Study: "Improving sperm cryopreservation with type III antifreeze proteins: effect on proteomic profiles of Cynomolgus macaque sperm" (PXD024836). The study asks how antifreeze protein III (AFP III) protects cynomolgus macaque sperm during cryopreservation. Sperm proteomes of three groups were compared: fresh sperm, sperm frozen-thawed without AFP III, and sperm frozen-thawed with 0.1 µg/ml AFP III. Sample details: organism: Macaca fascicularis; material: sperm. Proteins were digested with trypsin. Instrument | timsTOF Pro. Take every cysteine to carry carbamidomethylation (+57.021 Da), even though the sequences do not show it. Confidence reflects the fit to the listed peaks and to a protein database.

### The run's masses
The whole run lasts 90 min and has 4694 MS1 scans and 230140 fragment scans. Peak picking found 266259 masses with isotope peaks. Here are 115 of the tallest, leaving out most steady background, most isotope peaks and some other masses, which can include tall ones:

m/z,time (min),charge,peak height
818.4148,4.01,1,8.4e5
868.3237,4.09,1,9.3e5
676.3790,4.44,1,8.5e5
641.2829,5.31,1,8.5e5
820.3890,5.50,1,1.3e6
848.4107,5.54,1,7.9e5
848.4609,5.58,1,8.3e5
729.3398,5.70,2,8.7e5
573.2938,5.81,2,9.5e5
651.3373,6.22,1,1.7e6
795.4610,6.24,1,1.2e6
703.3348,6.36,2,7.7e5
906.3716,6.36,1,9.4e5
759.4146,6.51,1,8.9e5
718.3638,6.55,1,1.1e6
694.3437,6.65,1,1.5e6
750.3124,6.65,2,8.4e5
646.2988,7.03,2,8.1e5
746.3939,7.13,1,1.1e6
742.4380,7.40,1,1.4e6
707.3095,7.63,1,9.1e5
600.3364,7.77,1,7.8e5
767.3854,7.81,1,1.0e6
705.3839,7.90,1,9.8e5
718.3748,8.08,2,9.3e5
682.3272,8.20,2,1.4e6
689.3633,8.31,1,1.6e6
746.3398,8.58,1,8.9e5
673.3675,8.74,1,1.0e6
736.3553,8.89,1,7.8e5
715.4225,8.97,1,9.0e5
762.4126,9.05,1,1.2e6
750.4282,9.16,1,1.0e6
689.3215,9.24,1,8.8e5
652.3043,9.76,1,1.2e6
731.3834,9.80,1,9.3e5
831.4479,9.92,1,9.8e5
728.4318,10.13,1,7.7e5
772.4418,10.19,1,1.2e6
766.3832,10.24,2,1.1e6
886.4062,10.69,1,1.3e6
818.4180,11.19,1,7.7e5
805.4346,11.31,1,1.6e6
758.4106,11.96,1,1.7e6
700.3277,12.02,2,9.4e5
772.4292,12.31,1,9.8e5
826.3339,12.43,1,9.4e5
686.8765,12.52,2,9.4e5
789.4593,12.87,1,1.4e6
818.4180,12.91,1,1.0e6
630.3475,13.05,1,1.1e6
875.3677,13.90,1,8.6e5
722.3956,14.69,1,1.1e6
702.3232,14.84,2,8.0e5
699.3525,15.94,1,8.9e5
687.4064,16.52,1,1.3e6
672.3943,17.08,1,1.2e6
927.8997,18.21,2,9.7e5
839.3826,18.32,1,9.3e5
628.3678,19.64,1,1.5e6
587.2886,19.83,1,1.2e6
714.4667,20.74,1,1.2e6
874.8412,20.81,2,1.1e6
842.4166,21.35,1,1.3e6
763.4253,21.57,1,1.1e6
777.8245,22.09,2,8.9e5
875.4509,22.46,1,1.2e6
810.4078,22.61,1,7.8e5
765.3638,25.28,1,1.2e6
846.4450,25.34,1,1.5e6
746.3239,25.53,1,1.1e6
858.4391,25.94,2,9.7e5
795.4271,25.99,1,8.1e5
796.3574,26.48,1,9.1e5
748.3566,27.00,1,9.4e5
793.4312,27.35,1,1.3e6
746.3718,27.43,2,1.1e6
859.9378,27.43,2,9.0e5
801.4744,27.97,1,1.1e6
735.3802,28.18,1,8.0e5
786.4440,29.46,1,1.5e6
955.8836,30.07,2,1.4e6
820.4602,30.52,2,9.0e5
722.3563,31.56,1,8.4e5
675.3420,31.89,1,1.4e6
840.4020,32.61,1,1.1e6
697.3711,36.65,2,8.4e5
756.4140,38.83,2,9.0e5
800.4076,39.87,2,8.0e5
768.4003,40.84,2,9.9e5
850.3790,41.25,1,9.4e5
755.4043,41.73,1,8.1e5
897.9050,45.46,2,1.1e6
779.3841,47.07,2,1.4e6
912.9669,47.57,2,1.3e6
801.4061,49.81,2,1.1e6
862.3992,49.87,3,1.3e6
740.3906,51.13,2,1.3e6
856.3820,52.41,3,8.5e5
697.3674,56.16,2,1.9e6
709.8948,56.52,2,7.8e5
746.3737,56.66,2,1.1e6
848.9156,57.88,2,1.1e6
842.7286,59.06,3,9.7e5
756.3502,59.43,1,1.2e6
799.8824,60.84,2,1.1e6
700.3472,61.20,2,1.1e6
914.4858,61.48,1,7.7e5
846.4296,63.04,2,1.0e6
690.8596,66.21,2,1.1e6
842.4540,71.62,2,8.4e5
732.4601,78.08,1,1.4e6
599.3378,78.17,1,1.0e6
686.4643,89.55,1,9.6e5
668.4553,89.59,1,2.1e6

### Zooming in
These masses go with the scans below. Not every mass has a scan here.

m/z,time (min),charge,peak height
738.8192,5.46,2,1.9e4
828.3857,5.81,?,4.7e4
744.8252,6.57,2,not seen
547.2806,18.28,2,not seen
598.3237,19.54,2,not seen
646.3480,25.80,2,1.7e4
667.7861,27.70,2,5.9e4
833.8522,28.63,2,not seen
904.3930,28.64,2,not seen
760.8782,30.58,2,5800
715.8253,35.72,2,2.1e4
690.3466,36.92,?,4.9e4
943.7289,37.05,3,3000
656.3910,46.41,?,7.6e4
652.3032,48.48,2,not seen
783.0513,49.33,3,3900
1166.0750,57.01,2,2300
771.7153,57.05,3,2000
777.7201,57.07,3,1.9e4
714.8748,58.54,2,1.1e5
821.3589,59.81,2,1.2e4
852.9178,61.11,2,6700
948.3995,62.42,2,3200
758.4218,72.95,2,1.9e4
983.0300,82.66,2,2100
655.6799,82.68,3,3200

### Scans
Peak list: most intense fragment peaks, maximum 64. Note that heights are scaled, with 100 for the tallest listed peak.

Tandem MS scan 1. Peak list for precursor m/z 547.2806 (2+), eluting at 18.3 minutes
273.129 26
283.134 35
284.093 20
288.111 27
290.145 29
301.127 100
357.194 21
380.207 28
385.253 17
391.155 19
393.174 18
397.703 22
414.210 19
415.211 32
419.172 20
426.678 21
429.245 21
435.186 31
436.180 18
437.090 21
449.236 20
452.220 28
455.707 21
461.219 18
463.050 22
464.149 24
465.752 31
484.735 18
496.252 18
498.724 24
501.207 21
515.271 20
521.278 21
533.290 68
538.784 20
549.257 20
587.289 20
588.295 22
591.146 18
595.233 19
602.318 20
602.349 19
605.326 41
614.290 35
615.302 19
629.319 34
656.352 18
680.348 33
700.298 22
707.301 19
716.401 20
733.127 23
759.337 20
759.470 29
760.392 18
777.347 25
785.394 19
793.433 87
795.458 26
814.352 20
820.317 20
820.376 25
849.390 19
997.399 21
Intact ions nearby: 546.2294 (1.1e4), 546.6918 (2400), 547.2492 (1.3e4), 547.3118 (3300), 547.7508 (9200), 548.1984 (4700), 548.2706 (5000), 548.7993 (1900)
Rank 1: YHLFSEAVK
ID confidence: almost certain
Peak annotations:
273.129: a2
301.127: b2
414.210: b3
435.186: int FSEA
465.752: y8++
515.271: y5-H2O
533.290: y5
680.348: y6
759.337: b6-H2O
777.347: b6
793.433: y7

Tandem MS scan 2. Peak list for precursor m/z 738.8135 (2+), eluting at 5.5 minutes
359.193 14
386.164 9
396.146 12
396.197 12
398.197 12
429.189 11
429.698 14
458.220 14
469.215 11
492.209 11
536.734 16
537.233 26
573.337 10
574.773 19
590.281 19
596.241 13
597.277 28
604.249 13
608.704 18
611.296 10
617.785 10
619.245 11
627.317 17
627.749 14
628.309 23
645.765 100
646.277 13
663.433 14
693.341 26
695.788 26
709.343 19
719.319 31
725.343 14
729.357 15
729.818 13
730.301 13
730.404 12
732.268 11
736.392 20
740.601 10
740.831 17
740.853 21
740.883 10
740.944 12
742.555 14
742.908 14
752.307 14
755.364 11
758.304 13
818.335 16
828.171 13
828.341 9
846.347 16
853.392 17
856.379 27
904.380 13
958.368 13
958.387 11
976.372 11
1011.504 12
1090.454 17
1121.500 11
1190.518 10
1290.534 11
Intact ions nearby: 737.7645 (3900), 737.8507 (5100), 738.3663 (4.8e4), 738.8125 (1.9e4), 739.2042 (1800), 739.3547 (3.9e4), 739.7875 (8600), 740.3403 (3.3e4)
Rank 1: SVSMSEHEANTER
ID confidence: almost certain
Peak annotations:
396.146: int EHE
492.209: b5
536.734: y9++
590.281: y5
645.765: y11++
719.319: y6
729.818: precursor-H2O++
730.301: precursor-NH3++
758.304: b7
856.379: y7
958.387: b9
1290.534: y11

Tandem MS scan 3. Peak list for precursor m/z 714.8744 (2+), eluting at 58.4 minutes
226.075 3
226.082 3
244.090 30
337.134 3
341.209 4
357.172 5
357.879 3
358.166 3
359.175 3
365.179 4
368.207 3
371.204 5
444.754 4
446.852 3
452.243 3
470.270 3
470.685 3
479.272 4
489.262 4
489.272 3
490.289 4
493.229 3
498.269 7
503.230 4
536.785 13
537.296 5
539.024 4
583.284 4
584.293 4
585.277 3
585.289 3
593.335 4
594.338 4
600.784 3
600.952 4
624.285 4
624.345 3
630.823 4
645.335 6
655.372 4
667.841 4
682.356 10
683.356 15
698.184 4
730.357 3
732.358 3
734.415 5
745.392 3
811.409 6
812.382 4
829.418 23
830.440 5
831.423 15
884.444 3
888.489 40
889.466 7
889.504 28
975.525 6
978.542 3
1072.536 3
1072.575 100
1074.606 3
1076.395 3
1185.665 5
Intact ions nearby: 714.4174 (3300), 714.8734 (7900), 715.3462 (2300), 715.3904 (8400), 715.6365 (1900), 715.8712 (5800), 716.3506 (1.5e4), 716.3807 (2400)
Rank 1: DQIPSPGLMVFPK
ID confidence: highly likely
Peak annotations:
226.082: b2-H2O
244.090: b2
357.172: b3
444.754: y8++
452.243: int PSPGL
490.289: y4
498.269: int PGLMV
536.785: y10++
583.284: int PSPGLM
593.335: y11++
645.335: int PGLMVF
734.415: y6
888.489: y8
975.525: y9
1072.575: y10
1185.665: y11

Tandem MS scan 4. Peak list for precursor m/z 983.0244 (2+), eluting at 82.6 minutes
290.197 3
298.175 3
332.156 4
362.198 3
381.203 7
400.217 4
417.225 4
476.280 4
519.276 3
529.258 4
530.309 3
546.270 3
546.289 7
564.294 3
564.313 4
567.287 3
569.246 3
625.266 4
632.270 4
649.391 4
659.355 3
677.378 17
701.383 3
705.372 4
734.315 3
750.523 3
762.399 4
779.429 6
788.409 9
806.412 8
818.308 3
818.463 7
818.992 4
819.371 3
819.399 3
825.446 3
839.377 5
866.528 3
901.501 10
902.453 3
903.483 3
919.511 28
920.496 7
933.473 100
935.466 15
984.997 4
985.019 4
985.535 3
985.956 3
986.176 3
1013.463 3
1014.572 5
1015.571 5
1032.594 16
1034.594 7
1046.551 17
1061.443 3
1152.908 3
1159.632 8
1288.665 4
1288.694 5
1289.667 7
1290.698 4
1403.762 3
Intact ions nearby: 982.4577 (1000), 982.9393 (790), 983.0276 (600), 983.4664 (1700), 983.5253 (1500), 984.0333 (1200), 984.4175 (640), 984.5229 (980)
Rank 1: TLTTFIELLPLCSSTLR
ID confidence: highly likely
Peak annotations:
298.175: b3-H2O
417.225: b4
476.280: y4
546.289: b5-H2O
564.294: b5
677.378: b6
701.383: y12++
788.409: b7-H2O
806.412: b7
819.399: y7-NH3
825.446: y14++
901.501: b8-H2O
919.511: b8
933.473: y8
1014.572: b9-H2O
1015.571: b9-H2O 13C
1032.594: b9
1046.551: y9
1159.632: y10
1288.694: y11

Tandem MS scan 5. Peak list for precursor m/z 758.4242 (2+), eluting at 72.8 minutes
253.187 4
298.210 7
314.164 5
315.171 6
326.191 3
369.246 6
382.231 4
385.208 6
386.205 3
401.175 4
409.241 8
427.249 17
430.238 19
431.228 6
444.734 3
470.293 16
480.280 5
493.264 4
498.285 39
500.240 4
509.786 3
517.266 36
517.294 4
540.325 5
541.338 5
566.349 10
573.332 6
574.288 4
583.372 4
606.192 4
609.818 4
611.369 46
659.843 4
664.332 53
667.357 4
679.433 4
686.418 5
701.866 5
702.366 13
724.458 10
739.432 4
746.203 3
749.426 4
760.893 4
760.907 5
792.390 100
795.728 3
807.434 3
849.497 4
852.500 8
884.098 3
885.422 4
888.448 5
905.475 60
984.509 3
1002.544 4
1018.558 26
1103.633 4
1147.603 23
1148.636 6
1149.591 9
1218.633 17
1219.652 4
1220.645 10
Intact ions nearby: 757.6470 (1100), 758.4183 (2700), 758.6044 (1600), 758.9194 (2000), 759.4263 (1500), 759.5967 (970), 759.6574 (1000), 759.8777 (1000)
Rank 1: ALIAELLQFSPSAR
ID confidence: almost certain
Peak annotations:
298.210: b3
315.171: y3-H2O
369.246: b4
427.249: int LIAE
430.238: y4
444.734: y8-NH3++
470.293: a5
480.280: b5-H2O
498.285: b5
500.240: y5-NH3
509.786: y9++
517.266: y5
583.372: a6
609.818: y11++
611.369: b6
664.332: y6
724.458: b7
749.426: precursor-H2O++
792.390: y7
852.500: b8
888.448: y8-NH3
905.475: y8
1018.558: y9
1147.603: y10
1218.633: y11

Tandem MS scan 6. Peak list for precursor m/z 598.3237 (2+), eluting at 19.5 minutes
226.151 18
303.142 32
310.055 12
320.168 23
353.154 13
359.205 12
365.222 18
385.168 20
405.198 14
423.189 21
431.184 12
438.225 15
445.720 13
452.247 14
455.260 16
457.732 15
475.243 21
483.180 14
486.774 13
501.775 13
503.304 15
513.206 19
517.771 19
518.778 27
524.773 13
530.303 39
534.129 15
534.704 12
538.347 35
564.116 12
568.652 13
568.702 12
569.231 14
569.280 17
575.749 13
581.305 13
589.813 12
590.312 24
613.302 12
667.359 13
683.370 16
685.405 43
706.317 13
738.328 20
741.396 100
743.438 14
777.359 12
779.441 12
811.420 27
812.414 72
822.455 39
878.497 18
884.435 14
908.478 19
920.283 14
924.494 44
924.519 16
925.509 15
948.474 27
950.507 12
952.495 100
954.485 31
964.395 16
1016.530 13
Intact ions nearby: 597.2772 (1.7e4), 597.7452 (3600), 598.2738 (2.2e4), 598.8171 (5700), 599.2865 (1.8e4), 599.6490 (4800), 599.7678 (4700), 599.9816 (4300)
Rank 1: YRPIPNPNPK
ID confidence: almost certain
Peak annotations:
226.151: y2-H2O
303.142: b2-NH3
320.168: b2
438.225: y4-NH3
455.260: y4
530.303: b4
589.813: precursor-NH3++
741.396: b6
779.441: y7
924.494: a8
952.495: b8

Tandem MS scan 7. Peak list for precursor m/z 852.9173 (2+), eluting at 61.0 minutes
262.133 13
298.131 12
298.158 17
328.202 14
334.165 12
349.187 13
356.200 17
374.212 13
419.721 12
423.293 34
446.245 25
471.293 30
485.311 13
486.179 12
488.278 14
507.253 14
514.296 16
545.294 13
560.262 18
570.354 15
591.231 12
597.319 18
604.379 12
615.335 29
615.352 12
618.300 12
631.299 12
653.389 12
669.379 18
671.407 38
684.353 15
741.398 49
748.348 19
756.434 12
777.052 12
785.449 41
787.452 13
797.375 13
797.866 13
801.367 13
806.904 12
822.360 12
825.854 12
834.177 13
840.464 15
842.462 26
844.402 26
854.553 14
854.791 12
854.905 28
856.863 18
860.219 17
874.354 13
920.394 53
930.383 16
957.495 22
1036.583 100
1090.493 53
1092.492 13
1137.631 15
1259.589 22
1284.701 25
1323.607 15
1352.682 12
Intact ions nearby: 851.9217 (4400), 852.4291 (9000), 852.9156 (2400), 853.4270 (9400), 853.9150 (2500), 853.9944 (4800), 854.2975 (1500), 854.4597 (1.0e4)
Rank 1: TPVGFIGLGN[Deamidated]MGNPMAK
ID confidence: about even
Peak annotations:
349.187: y3
446.245: y4
514.296: int PVGFI
615.352: b6
748.348: y7
785.449: b8
842.462: b9
844.402: precursor-NH3++
920.394: y9
957.495: b10
1090.493: y11
1259.589: b13

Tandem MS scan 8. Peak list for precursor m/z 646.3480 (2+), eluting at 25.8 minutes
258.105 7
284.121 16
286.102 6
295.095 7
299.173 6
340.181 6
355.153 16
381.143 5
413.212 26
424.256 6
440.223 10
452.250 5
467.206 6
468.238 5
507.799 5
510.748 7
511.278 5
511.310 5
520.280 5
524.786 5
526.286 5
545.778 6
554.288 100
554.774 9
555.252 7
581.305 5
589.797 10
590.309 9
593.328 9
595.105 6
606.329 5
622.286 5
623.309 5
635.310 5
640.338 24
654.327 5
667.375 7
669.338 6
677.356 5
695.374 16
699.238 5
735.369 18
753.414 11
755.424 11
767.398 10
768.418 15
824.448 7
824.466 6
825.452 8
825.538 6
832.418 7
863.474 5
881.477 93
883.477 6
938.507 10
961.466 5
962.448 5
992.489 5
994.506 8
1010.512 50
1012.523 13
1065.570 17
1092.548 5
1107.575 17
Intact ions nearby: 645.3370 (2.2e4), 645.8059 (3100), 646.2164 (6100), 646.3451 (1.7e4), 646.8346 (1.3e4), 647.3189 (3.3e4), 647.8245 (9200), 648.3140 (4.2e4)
Rank 1: LAPEGALNIHEK
ID confidence: almost certain
Peak annotations:
258.105: int EGA
284.121: int PEG
413.212: y3
468.238: b5
526.286: y4
545.778: y10-NH3++
554.288: y10++
581.305: y11-NH3++
589.797: y11++
623.309: y5-NH3
640.338: y5
753.414: y6
824.466: y7
863.474: y8-H2O
881.477: y8
992.489: y9-H2O
1010.512: y9
1107.575: y10

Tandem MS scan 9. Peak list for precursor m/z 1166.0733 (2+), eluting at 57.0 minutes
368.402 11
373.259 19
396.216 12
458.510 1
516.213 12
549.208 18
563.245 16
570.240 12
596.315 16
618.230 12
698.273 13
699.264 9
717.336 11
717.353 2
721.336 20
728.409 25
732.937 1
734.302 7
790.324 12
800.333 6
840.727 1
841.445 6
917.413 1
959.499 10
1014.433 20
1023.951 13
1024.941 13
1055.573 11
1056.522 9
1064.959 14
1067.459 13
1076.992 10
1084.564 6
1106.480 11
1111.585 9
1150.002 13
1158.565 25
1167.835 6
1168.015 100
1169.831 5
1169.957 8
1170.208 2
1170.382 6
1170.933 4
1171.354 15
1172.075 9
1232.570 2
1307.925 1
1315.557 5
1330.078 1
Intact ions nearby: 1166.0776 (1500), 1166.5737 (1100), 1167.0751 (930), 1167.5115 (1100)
Rank 1: EKEESMPINFATLNPQEVVR
ID confidence: about even
Peak annotations:
373.259: y3
734.302: b6
841.445: y7
1055.573: y9

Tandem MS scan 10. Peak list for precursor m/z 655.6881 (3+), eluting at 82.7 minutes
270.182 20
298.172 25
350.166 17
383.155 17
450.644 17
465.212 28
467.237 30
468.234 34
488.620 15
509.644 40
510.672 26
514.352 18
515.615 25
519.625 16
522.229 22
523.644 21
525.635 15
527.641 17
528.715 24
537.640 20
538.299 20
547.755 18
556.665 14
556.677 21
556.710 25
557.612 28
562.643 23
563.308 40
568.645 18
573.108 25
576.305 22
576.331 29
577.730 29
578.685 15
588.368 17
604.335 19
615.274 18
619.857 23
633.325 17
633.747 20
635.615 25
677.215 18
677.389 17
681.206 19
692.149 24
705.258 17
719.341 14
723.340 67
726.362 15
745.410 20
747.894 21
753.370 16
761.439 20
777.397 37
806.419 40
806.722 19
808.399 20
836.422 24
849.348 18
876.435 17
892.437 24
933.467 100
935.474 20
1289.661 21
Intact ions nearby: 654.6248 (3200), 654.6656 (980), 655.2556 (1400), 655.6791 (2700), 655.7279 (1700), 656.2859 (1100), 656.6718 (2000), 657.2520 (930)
The same neutral mass as scan 4, at another charge and at about the same time. The peaks in common include that scan's b6, b7 and y8.
Rank 1: TLTTFIELLPLCSSTLR
ID confidence: highly likely
Peak annotations:
298.172: b3-H2O
350.166: int TTF
467.237: y8++
563.308: y5
677.389: b6
723.340: y6
806.419: b7
836.422: y7
933.467: y8

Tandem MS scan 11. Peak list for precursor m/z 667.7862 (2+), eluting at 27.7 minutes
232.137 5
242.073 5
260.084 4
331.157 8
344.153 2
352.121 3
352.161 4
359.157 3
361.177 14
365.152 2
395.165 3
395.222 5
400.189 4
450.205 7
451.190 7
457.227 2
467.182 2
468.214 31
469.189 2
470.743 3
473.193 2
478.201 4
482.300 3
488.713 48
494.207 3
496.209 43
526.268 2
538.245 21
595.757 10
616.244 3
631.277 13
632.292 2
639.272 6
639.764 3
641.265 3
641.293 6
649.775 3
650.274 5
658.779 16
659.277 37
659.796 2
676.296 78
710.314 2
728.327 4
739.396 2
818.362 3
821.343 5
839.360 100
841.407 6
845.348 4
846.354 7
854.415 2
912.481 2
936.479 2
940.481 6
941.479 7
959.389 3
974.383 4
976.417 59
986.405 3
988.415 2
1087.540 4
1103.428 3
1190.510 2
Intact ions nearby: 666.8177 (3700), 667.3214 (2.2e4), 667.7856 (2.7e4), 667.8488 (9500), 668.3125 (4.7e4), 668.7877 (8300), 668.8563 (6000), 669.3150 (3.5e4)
Rank 1: GSDVHYWEEGR
ID confidence: almost certain
Peak annotations:
232.137: y2
242.073: b3-H2O
260.084: b3
331.157: a4
344.153: y3-NH3
359.157: b4
361.177: y3
468.214: a5
473.193: y4-NH3
478.201: b5-H2O
488.713: y7++
496.209: b5
538.245: y8++
595.757: y9++
616.244: int HYWE
631.277: a6
639.272: y10++
641.265: b6-H2O
658.779: precursor-H2O++
659.277: b6
676.296: y5
821.343: y6-H2O
839.360: y6
845.348: b7
959.389: y7-NH3
974.383: b8
976.417: y7
1103.428: b9
1190.510: y9

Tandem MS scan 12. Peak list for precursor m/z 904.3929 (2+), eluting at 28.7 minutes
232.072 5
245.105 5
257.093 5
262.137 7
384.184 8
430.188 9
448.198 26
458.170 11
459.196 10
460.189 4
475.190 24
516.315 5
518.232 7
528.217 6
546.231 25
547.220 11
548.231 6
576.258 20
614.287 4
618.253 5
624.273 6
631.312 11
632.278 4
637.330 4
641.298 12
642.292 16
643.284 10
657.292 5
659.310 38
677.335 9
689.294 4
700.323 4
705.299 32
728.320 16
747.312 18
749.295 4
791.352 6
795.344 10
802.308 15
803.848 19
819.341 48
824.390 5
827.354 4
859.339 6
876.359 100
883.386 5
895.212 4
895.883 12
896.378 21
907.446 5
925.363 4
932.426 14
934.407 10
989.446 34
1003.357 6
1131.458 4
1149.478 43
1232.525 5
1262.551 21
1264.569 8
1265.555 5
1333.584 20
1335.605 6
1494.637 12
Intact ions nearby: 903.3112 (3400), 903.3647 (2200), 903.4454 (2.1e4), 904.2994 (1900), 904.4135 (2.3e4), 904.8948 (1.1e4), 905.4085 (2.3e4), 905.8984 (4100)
Rank 1: SNLCALCIGNEQGEDK
ID confidence: almost certain
Peak annotations:
232.072: int CA
262.137: y2
430.188: y4-H2O
448.198: y4
458.170: b4-NH3
459.196: int NLCA
475.190: b4
518.232: a5
528.217: b5-H2O
546.231: b5
576.258: y5
631.312: a6
641.298: b6-H2O
642.292: b6-NH3
659.310: b6
705.299: y6
747.312: y13++
795.344: y14-NH3++
802.308: b7-NH3
803.848: y14++
819.341: b7
859.339: y8-NH3
876.359: y8
895.883: precursor-NH3++
896.378: precursor-NH3++ 13C
932.426: b8
989.446: b9
1131.458: y10-H2O
1149.478: y10
1232.525: b11
1262.551: y11
1333.584: y12

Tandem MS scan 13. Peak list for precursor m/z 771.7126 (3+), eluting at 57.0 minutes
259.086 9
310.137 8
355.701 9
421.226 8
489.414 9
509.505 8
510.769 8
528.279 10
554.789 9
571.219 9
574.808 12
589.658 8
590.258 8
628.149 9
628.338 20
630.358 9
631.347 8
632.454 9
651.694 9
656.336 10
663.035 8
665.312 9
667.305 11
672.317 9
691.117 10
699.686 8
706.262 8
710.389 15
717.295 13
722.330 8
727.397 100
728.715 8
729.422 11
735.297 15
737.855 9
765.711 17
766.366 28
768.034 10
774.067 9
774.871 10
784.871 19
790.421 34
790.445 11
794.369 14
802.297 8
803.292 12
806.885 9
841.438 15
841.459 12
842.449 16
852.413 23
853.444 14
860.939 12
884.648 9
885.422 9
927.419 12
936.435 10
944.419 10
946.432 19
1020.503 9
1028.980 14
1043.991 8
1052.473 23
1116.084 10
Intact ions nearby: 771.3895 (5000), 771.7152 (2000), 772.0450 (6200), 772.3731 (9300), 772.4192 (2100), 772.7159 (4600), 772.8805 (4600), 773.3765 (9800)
Rank 1: no reliable match

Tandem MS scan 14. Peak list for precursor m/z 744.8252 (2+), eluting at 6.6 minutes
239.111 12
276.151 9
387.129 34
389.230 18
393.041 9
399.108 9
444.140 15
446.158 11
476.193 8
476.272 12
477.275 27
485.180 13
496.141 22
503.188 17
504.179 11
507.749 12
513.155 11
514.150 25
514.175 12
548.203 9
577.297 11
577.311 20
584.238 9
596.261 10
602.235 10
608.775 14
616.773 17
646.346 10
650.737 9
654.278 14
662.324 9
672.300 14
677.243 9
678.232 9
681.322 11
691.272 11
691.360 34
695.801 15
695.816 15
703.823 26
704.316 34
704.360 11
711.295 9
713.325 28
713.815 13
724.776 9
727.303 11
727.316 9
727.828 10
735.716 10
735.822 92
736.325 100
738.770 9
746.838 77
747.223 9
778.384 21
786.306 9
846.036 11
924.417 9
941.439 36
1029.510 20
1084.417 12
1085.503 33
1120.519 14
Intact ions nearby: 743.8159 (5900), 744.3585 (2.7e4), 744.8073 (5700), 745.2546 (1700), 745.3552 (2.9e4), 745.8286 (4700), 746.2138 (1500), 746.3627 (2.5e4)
Rank 1: QQM[Oxidation]GSYSNTSIEK
ID confidence: almost certain
Peak annotations:
239.111: b2-H2O
276.151: y2
387.129: b3-NH3
389.230: y3
444.140: b4-NH3
476.272: y4
548.203: b5
577.311: y5
616.773: y11++
672.300: y12-NH3++
691.360: y6
735.822: precursor-H2O++
736.325: precursor-NH3++
778.384: y7
924.417: y8-NH3
941.439: y8
1085.503: y10

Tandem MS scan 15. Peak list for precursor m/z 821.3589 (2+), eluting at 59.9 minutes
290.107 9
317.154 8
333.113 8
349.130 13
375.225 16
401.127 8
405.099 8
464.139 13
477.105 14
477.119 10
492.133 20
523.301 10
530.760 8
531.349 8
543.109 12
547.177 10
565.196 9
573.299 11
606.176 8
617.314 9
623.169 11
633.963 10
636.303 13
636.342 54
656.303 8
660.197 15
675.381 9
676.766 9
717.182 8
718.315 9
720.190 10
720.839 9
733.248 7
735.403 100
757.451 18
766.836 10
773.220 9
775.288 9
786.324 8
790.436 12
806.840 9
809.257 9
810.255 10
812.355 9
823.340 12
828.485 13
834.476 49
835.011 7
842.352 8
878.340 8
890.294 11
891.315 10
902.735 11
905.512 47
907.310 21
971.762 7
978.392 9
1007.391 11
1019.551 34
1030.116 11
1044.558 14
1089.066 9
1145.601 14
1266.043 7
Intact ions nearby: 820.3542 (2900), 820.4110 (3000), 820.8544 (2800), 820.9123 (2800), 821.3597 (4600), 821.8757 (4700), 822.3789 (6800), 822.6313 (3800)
Rank 1: SDECMNAVVNFLSR
ID confidence: highly likely
Peak annotations:
375.225: y3
464.139: a4
492.133: b4
623.169: b5
636.342: y5
720.190: b6-NH3
735.403: y6
812.355: precursor-H2O++
834.476: y7
890.294: b8-NH3
905.512: y8
907.310: b8
1019.551: y9

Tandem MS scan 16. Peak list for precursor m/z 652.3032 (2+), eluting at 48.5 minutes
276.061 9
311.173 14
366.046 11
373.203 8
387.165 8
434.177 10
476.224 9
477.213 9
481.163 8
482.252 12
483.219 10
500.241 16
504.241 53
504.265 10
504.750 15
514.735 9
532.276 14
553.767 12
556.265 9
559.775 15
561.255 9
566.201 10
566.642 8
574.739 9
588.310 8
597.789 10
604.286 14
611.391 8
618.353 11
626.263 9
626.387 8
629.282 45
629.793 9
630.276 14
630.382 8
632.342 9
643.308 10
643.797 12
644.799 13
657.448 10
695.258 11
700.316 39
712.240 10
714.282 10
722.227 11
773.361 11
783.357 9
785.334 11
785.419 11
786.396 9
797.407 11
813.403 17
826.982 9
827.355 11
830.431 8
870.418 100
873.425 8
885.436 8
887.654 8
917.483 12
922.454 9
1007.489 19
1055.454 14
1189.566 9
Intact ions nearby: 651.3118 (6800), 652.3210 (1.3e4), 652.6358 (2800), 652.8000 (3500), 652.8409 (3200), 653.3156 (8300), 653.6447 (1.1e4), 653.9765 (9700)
Rank 1: RDDLEALGHMF
ID confidence: almost certain
Peak annotations:
387.165: b3
434.177: y3
483.219: b4-NH3
500.241: b4
504.241: b9++
561.255: b10-NH3++
604.286: y5
629.282: b5
643.308: precursor-H2O++
643.797: precursor-NH3++
700.316: b6
813.403: b7
870.418: b8
1007.489: b9

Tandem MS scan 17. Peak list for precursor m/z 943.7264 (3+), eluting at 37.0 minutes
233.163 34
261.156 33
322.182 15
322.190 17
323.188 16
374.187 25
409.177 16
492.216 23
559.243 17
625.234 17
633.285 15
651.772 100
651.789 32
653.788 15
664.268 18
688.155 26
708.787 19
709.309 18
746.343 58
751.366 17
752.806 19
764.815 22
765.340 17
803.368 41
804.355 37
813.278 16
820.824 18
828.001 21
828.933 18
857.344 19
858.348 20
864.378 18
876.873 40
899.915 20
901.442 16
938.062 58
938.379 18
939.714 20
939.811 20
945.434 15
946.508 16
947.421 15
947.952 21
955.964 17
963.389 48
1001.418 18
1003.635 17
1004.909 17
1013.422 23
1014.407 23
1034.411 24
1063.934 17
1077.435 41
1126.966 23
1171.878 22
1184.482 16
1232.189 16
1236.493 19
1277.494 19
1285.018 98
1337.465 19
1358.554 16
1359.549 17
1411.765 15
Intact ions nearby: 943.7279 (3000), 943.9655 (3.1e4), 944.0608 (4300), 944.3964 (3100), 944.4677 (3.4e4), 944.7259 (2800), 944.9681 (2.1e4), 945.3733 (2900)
Rank 1: IFSGGDQSFSHYSNPQNCGPPDDFR
ID confidence: highly likely
Peak annotations:
233.163: a2
261.156: b2
322.190: y2
559.243: b6-H2O
651.772: y11++
708.787: y12++
746.343: y6
803.368: y7
828.001: y22+++
876.873: b16++
938.062: precursor-NH3+++
963.389: y8
1004.909: b18-H2O++
1077.435: y9
1126.966: y19++
1184.482: y20++
1285.018: y23++
1358.554: y24++

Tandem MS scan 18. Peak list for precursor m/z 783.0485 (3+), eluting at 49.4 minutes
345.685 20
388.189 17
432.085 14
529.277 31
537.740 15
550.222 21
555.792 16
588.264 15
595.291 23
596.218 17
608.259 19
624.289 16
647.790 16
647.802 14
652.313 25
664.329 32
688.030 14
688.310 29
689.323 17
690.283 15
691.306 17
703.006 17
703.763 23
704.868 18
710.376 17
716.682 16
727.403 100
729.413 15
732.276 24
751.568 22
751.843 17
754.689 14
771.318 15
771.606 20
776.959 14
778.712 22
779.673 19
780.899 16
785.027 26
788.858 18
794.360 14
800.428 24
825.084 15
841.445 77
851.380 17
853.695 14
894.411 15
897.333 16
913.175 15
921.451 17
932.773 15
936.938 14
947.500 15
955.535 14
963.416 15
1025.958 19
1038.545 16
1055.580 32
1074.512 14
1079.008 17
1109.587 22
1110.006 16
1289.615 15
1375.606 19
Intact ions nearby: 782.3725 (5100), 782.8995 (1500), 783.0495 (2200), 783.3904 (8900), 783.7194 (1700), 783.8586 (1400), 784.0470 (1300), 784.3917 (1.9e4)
Rank 1: EKEESM[Oxidation]PINFATLNPQEVVR
ID confidence: about even
Peak annotations:
537.740: b9++
688.310: b12-H2O++
710.376: y6-NH3
727.403: y6
732.276: b6-H2O
841.445: y7
1038.545: y9-NH3
1055.580: y9
1109.587: y10-NH3
1375.606: b12-H2O

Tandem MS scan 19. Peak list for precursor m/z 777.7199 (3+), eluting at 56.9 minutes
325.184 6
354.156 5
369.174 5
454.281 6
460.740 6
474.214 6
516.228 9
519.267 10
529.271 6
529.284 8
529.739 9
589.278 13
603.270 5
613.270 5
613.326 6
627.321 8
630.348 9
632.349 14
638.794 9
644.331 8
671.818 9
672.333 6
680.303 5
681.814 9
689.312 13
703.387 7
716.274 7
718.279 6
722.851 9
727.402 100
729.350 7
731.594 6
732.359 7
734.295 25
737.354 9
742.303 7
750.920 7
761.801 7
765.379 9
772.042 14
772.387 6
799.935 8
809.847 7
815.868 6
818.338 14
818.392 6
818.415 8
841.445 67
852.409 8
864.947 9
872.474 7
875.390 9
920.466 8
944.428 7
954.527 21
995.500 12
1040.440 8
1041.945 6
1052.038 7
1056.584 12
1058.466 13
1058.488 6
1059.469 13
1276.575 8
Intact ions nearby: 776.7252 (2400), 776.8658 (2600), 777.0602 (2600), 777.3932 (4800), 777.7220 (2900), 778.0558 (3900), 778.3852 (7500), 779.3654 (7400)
Rank 1: EKEESMPINFATLNPQEVVR
ID confidence: almost certain
Peak annotations:
325.184: int PIN
369.174: b3-H2O
474.214: int KEES
516.228: b4
529.739: b9++
603.270: b10++
613.326: y5-NH3
630.348: y5
638.794: b11++
644.331: int PINFAT
680.303: b12-H2O++
689.312: b12++
716.274: b6-H2O
727.402: y6
734.295: b6
737.354: b13-NH3++
772.042: precursor-NH3+++
841.445: y7
864.947: y15++
944.428: b8
954.527: y8
1058.488: b9
1276.575: b11

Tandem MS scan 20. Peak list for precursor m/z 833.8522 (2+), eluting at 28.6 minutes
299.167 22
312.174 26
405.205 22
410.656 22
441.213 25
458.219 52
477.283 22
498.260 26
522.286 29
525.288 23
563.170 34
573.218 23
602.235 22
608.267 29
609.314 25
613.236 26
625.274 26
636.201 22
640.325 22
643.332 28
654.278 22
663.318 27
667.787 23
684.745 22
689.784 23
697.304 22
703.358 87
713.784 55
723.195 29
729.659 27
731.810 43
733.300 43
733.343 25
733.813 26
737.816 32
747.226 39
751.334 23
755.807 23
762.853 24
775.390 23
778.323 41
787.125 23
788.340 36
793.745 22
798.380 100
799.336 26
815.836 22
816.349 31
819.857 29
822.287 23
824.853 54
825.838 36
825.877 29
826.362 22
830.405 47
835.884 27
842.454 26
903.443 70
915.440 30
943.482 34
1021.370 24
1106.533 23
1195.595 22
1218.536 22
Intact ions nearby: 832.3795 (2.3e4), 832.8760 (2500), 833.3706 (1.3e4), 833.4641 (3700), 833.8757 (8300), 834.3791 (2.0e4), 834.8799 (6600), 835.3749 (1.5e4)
Rank 1: unidentified

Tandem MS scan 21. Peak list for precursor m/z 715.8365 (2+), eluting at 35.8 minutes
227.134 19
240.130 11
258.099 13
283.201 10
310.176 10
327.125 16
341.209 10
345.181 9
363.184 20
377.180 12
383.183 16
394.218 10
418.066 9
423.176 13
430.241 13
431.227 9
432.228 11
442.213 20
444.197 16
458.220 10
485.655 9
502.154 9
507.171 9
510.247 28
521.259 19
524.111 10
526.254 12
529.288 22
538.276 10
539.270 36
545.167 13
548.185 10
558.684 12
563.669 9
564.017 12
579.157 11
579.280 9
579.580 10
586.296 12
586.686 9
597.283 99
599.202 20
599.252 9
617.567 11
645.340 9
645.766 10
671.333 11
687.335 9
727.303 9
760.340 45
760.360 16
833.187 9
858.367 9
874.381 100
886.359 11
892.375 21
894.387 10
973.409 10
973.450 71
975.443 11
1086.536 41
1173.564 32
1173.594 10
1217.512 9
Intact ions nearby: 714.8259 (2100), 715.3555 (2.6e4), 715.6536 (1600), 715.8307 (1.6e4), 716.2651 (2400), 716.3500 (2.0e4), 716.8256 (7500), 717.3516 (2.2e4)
Rank 1: GEASLVNYSFDTK
ID confidence: almost certain
Peak annotations:
327.125: b4-H2O
345.181: y3-H2O
363.184: y3
377.180: int VNY
458.220: b5
510.247: y4
539.270: b6-H2O
579.280: y5-H2O
597.283: y5
671.333: b7
687.335: y12++
760.340: y6
874.381: y7
973.450: y8
1086.536: y9
1173.564: y10

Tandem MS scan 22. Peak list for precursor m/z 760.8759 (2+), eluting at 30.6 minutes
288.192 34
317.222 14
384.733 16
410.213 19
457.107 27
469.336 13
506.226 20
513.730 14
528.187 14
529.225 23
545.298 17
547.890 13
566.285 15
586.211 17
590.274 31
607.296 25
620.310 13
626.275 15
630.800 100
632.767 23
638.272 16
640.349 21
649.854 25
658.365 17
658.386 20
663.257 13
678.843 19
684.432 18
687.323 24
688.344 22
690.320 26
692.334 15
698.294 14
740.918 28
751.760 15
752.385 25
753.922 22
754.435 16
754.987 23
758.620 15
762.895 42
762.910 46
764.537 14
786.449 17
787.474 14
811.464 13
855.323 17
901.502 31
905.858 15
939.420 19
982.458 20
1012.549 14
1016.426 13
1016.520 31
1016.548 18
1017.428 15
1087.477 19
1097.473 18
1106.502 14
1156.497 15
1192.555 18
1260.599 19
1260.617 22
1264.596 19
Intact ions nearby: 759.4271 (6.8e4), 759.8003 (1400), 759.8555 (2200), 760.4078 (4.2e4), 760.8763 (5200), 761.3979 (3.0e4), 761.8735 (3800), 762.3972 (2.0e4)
Rank 1: FLEDDDKLEQIR
ID confidence: almost certain
Peak annotations:
384.733: y6-H2O++
545.298: y4
566.285: y9++
630.800: y10++
658.386: y5
678.843: y11-NH3++
901.502: y7
1016.548: y8
1087.477: b9-H2O
1260.599: y10

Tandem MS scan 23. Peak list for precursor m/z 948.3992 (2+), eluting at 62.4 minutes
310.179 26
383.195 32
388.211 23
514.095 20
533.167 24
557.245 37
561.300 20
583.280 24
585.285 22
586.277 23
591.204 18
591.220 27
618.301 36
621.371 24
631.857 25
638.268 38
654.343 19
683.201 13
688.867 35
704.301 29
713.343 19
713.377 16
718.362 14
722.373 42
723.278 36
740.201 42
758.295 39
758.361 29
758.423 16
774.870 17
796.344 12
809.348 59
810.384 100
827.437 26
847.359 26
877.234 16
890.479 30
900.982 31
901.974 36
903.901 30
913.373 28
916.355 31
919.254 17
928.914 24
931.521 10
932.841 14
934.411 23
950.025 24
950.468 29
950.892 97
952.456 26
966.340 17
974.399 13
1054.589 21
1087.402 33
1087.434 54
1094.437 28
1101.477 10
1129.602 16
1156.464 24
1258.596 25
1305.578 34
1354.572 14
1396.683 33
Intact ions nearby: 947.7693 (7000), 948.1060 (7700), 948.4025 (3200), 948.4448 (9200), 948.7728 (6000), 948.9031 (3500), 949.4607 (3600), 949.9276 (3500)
Rank 1: MALCDLMHDPECIYK
ID confidence: about even
Peak annotations:
583.280: y4
591.220: b5
704.301: b6
847.359: y13++
1087.434: b9
1305.578: y10

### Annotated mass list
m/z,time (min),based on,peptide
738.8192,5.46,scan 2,SVSMSEHEANTER
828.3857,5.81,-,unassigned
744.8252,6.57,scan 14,QQM[Oxidation]GSYSNTSIEK
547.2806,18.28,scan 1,YHLFSEAVK
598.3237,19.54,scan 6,YRPIPNPNPK
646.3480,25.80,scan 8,LAPEGALNIHEK
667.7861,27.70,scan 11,GSDVHYWEEGR
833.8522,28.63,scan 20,unassigned
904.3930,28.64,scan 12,SNLCALCIGNEQGEDK
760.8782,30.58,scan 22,FLEDDDKLEQIR
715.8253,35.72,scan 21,GEASLVNYSFDTK
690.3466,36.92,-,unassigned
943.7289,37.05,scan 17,IFSGGDQSFSHYSNPQNCGPPDDFR
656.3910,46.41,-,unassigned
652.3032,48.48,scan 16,RDDLEALGHMF
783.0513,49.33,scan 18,EKEESM[Oxidation]PINFATLNPQEVVR (uncertain)
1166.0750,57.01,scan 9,EKEESMPINFATLNPQEVVR (uncertain)
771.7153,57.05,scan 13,unassigned
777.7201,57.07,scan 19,EKEESMPINFATLNPQEVVR
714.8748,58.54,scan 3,DQIPSPGLMVFPK
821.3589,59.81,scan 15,SDECMNAVVNFLSR
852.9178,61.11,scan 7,TPVGFIGLGN[Deamidated]MGNPMAK (uncertain)
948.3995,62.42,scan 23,MALCDLMHDPECIYK (uncertain)
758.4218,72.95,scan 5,ALIAELLQFSPSAR
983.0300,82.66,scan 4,TLTTFIELLPLCSSTLR
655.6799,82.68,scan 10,TLTTFIELLPLCSSTLR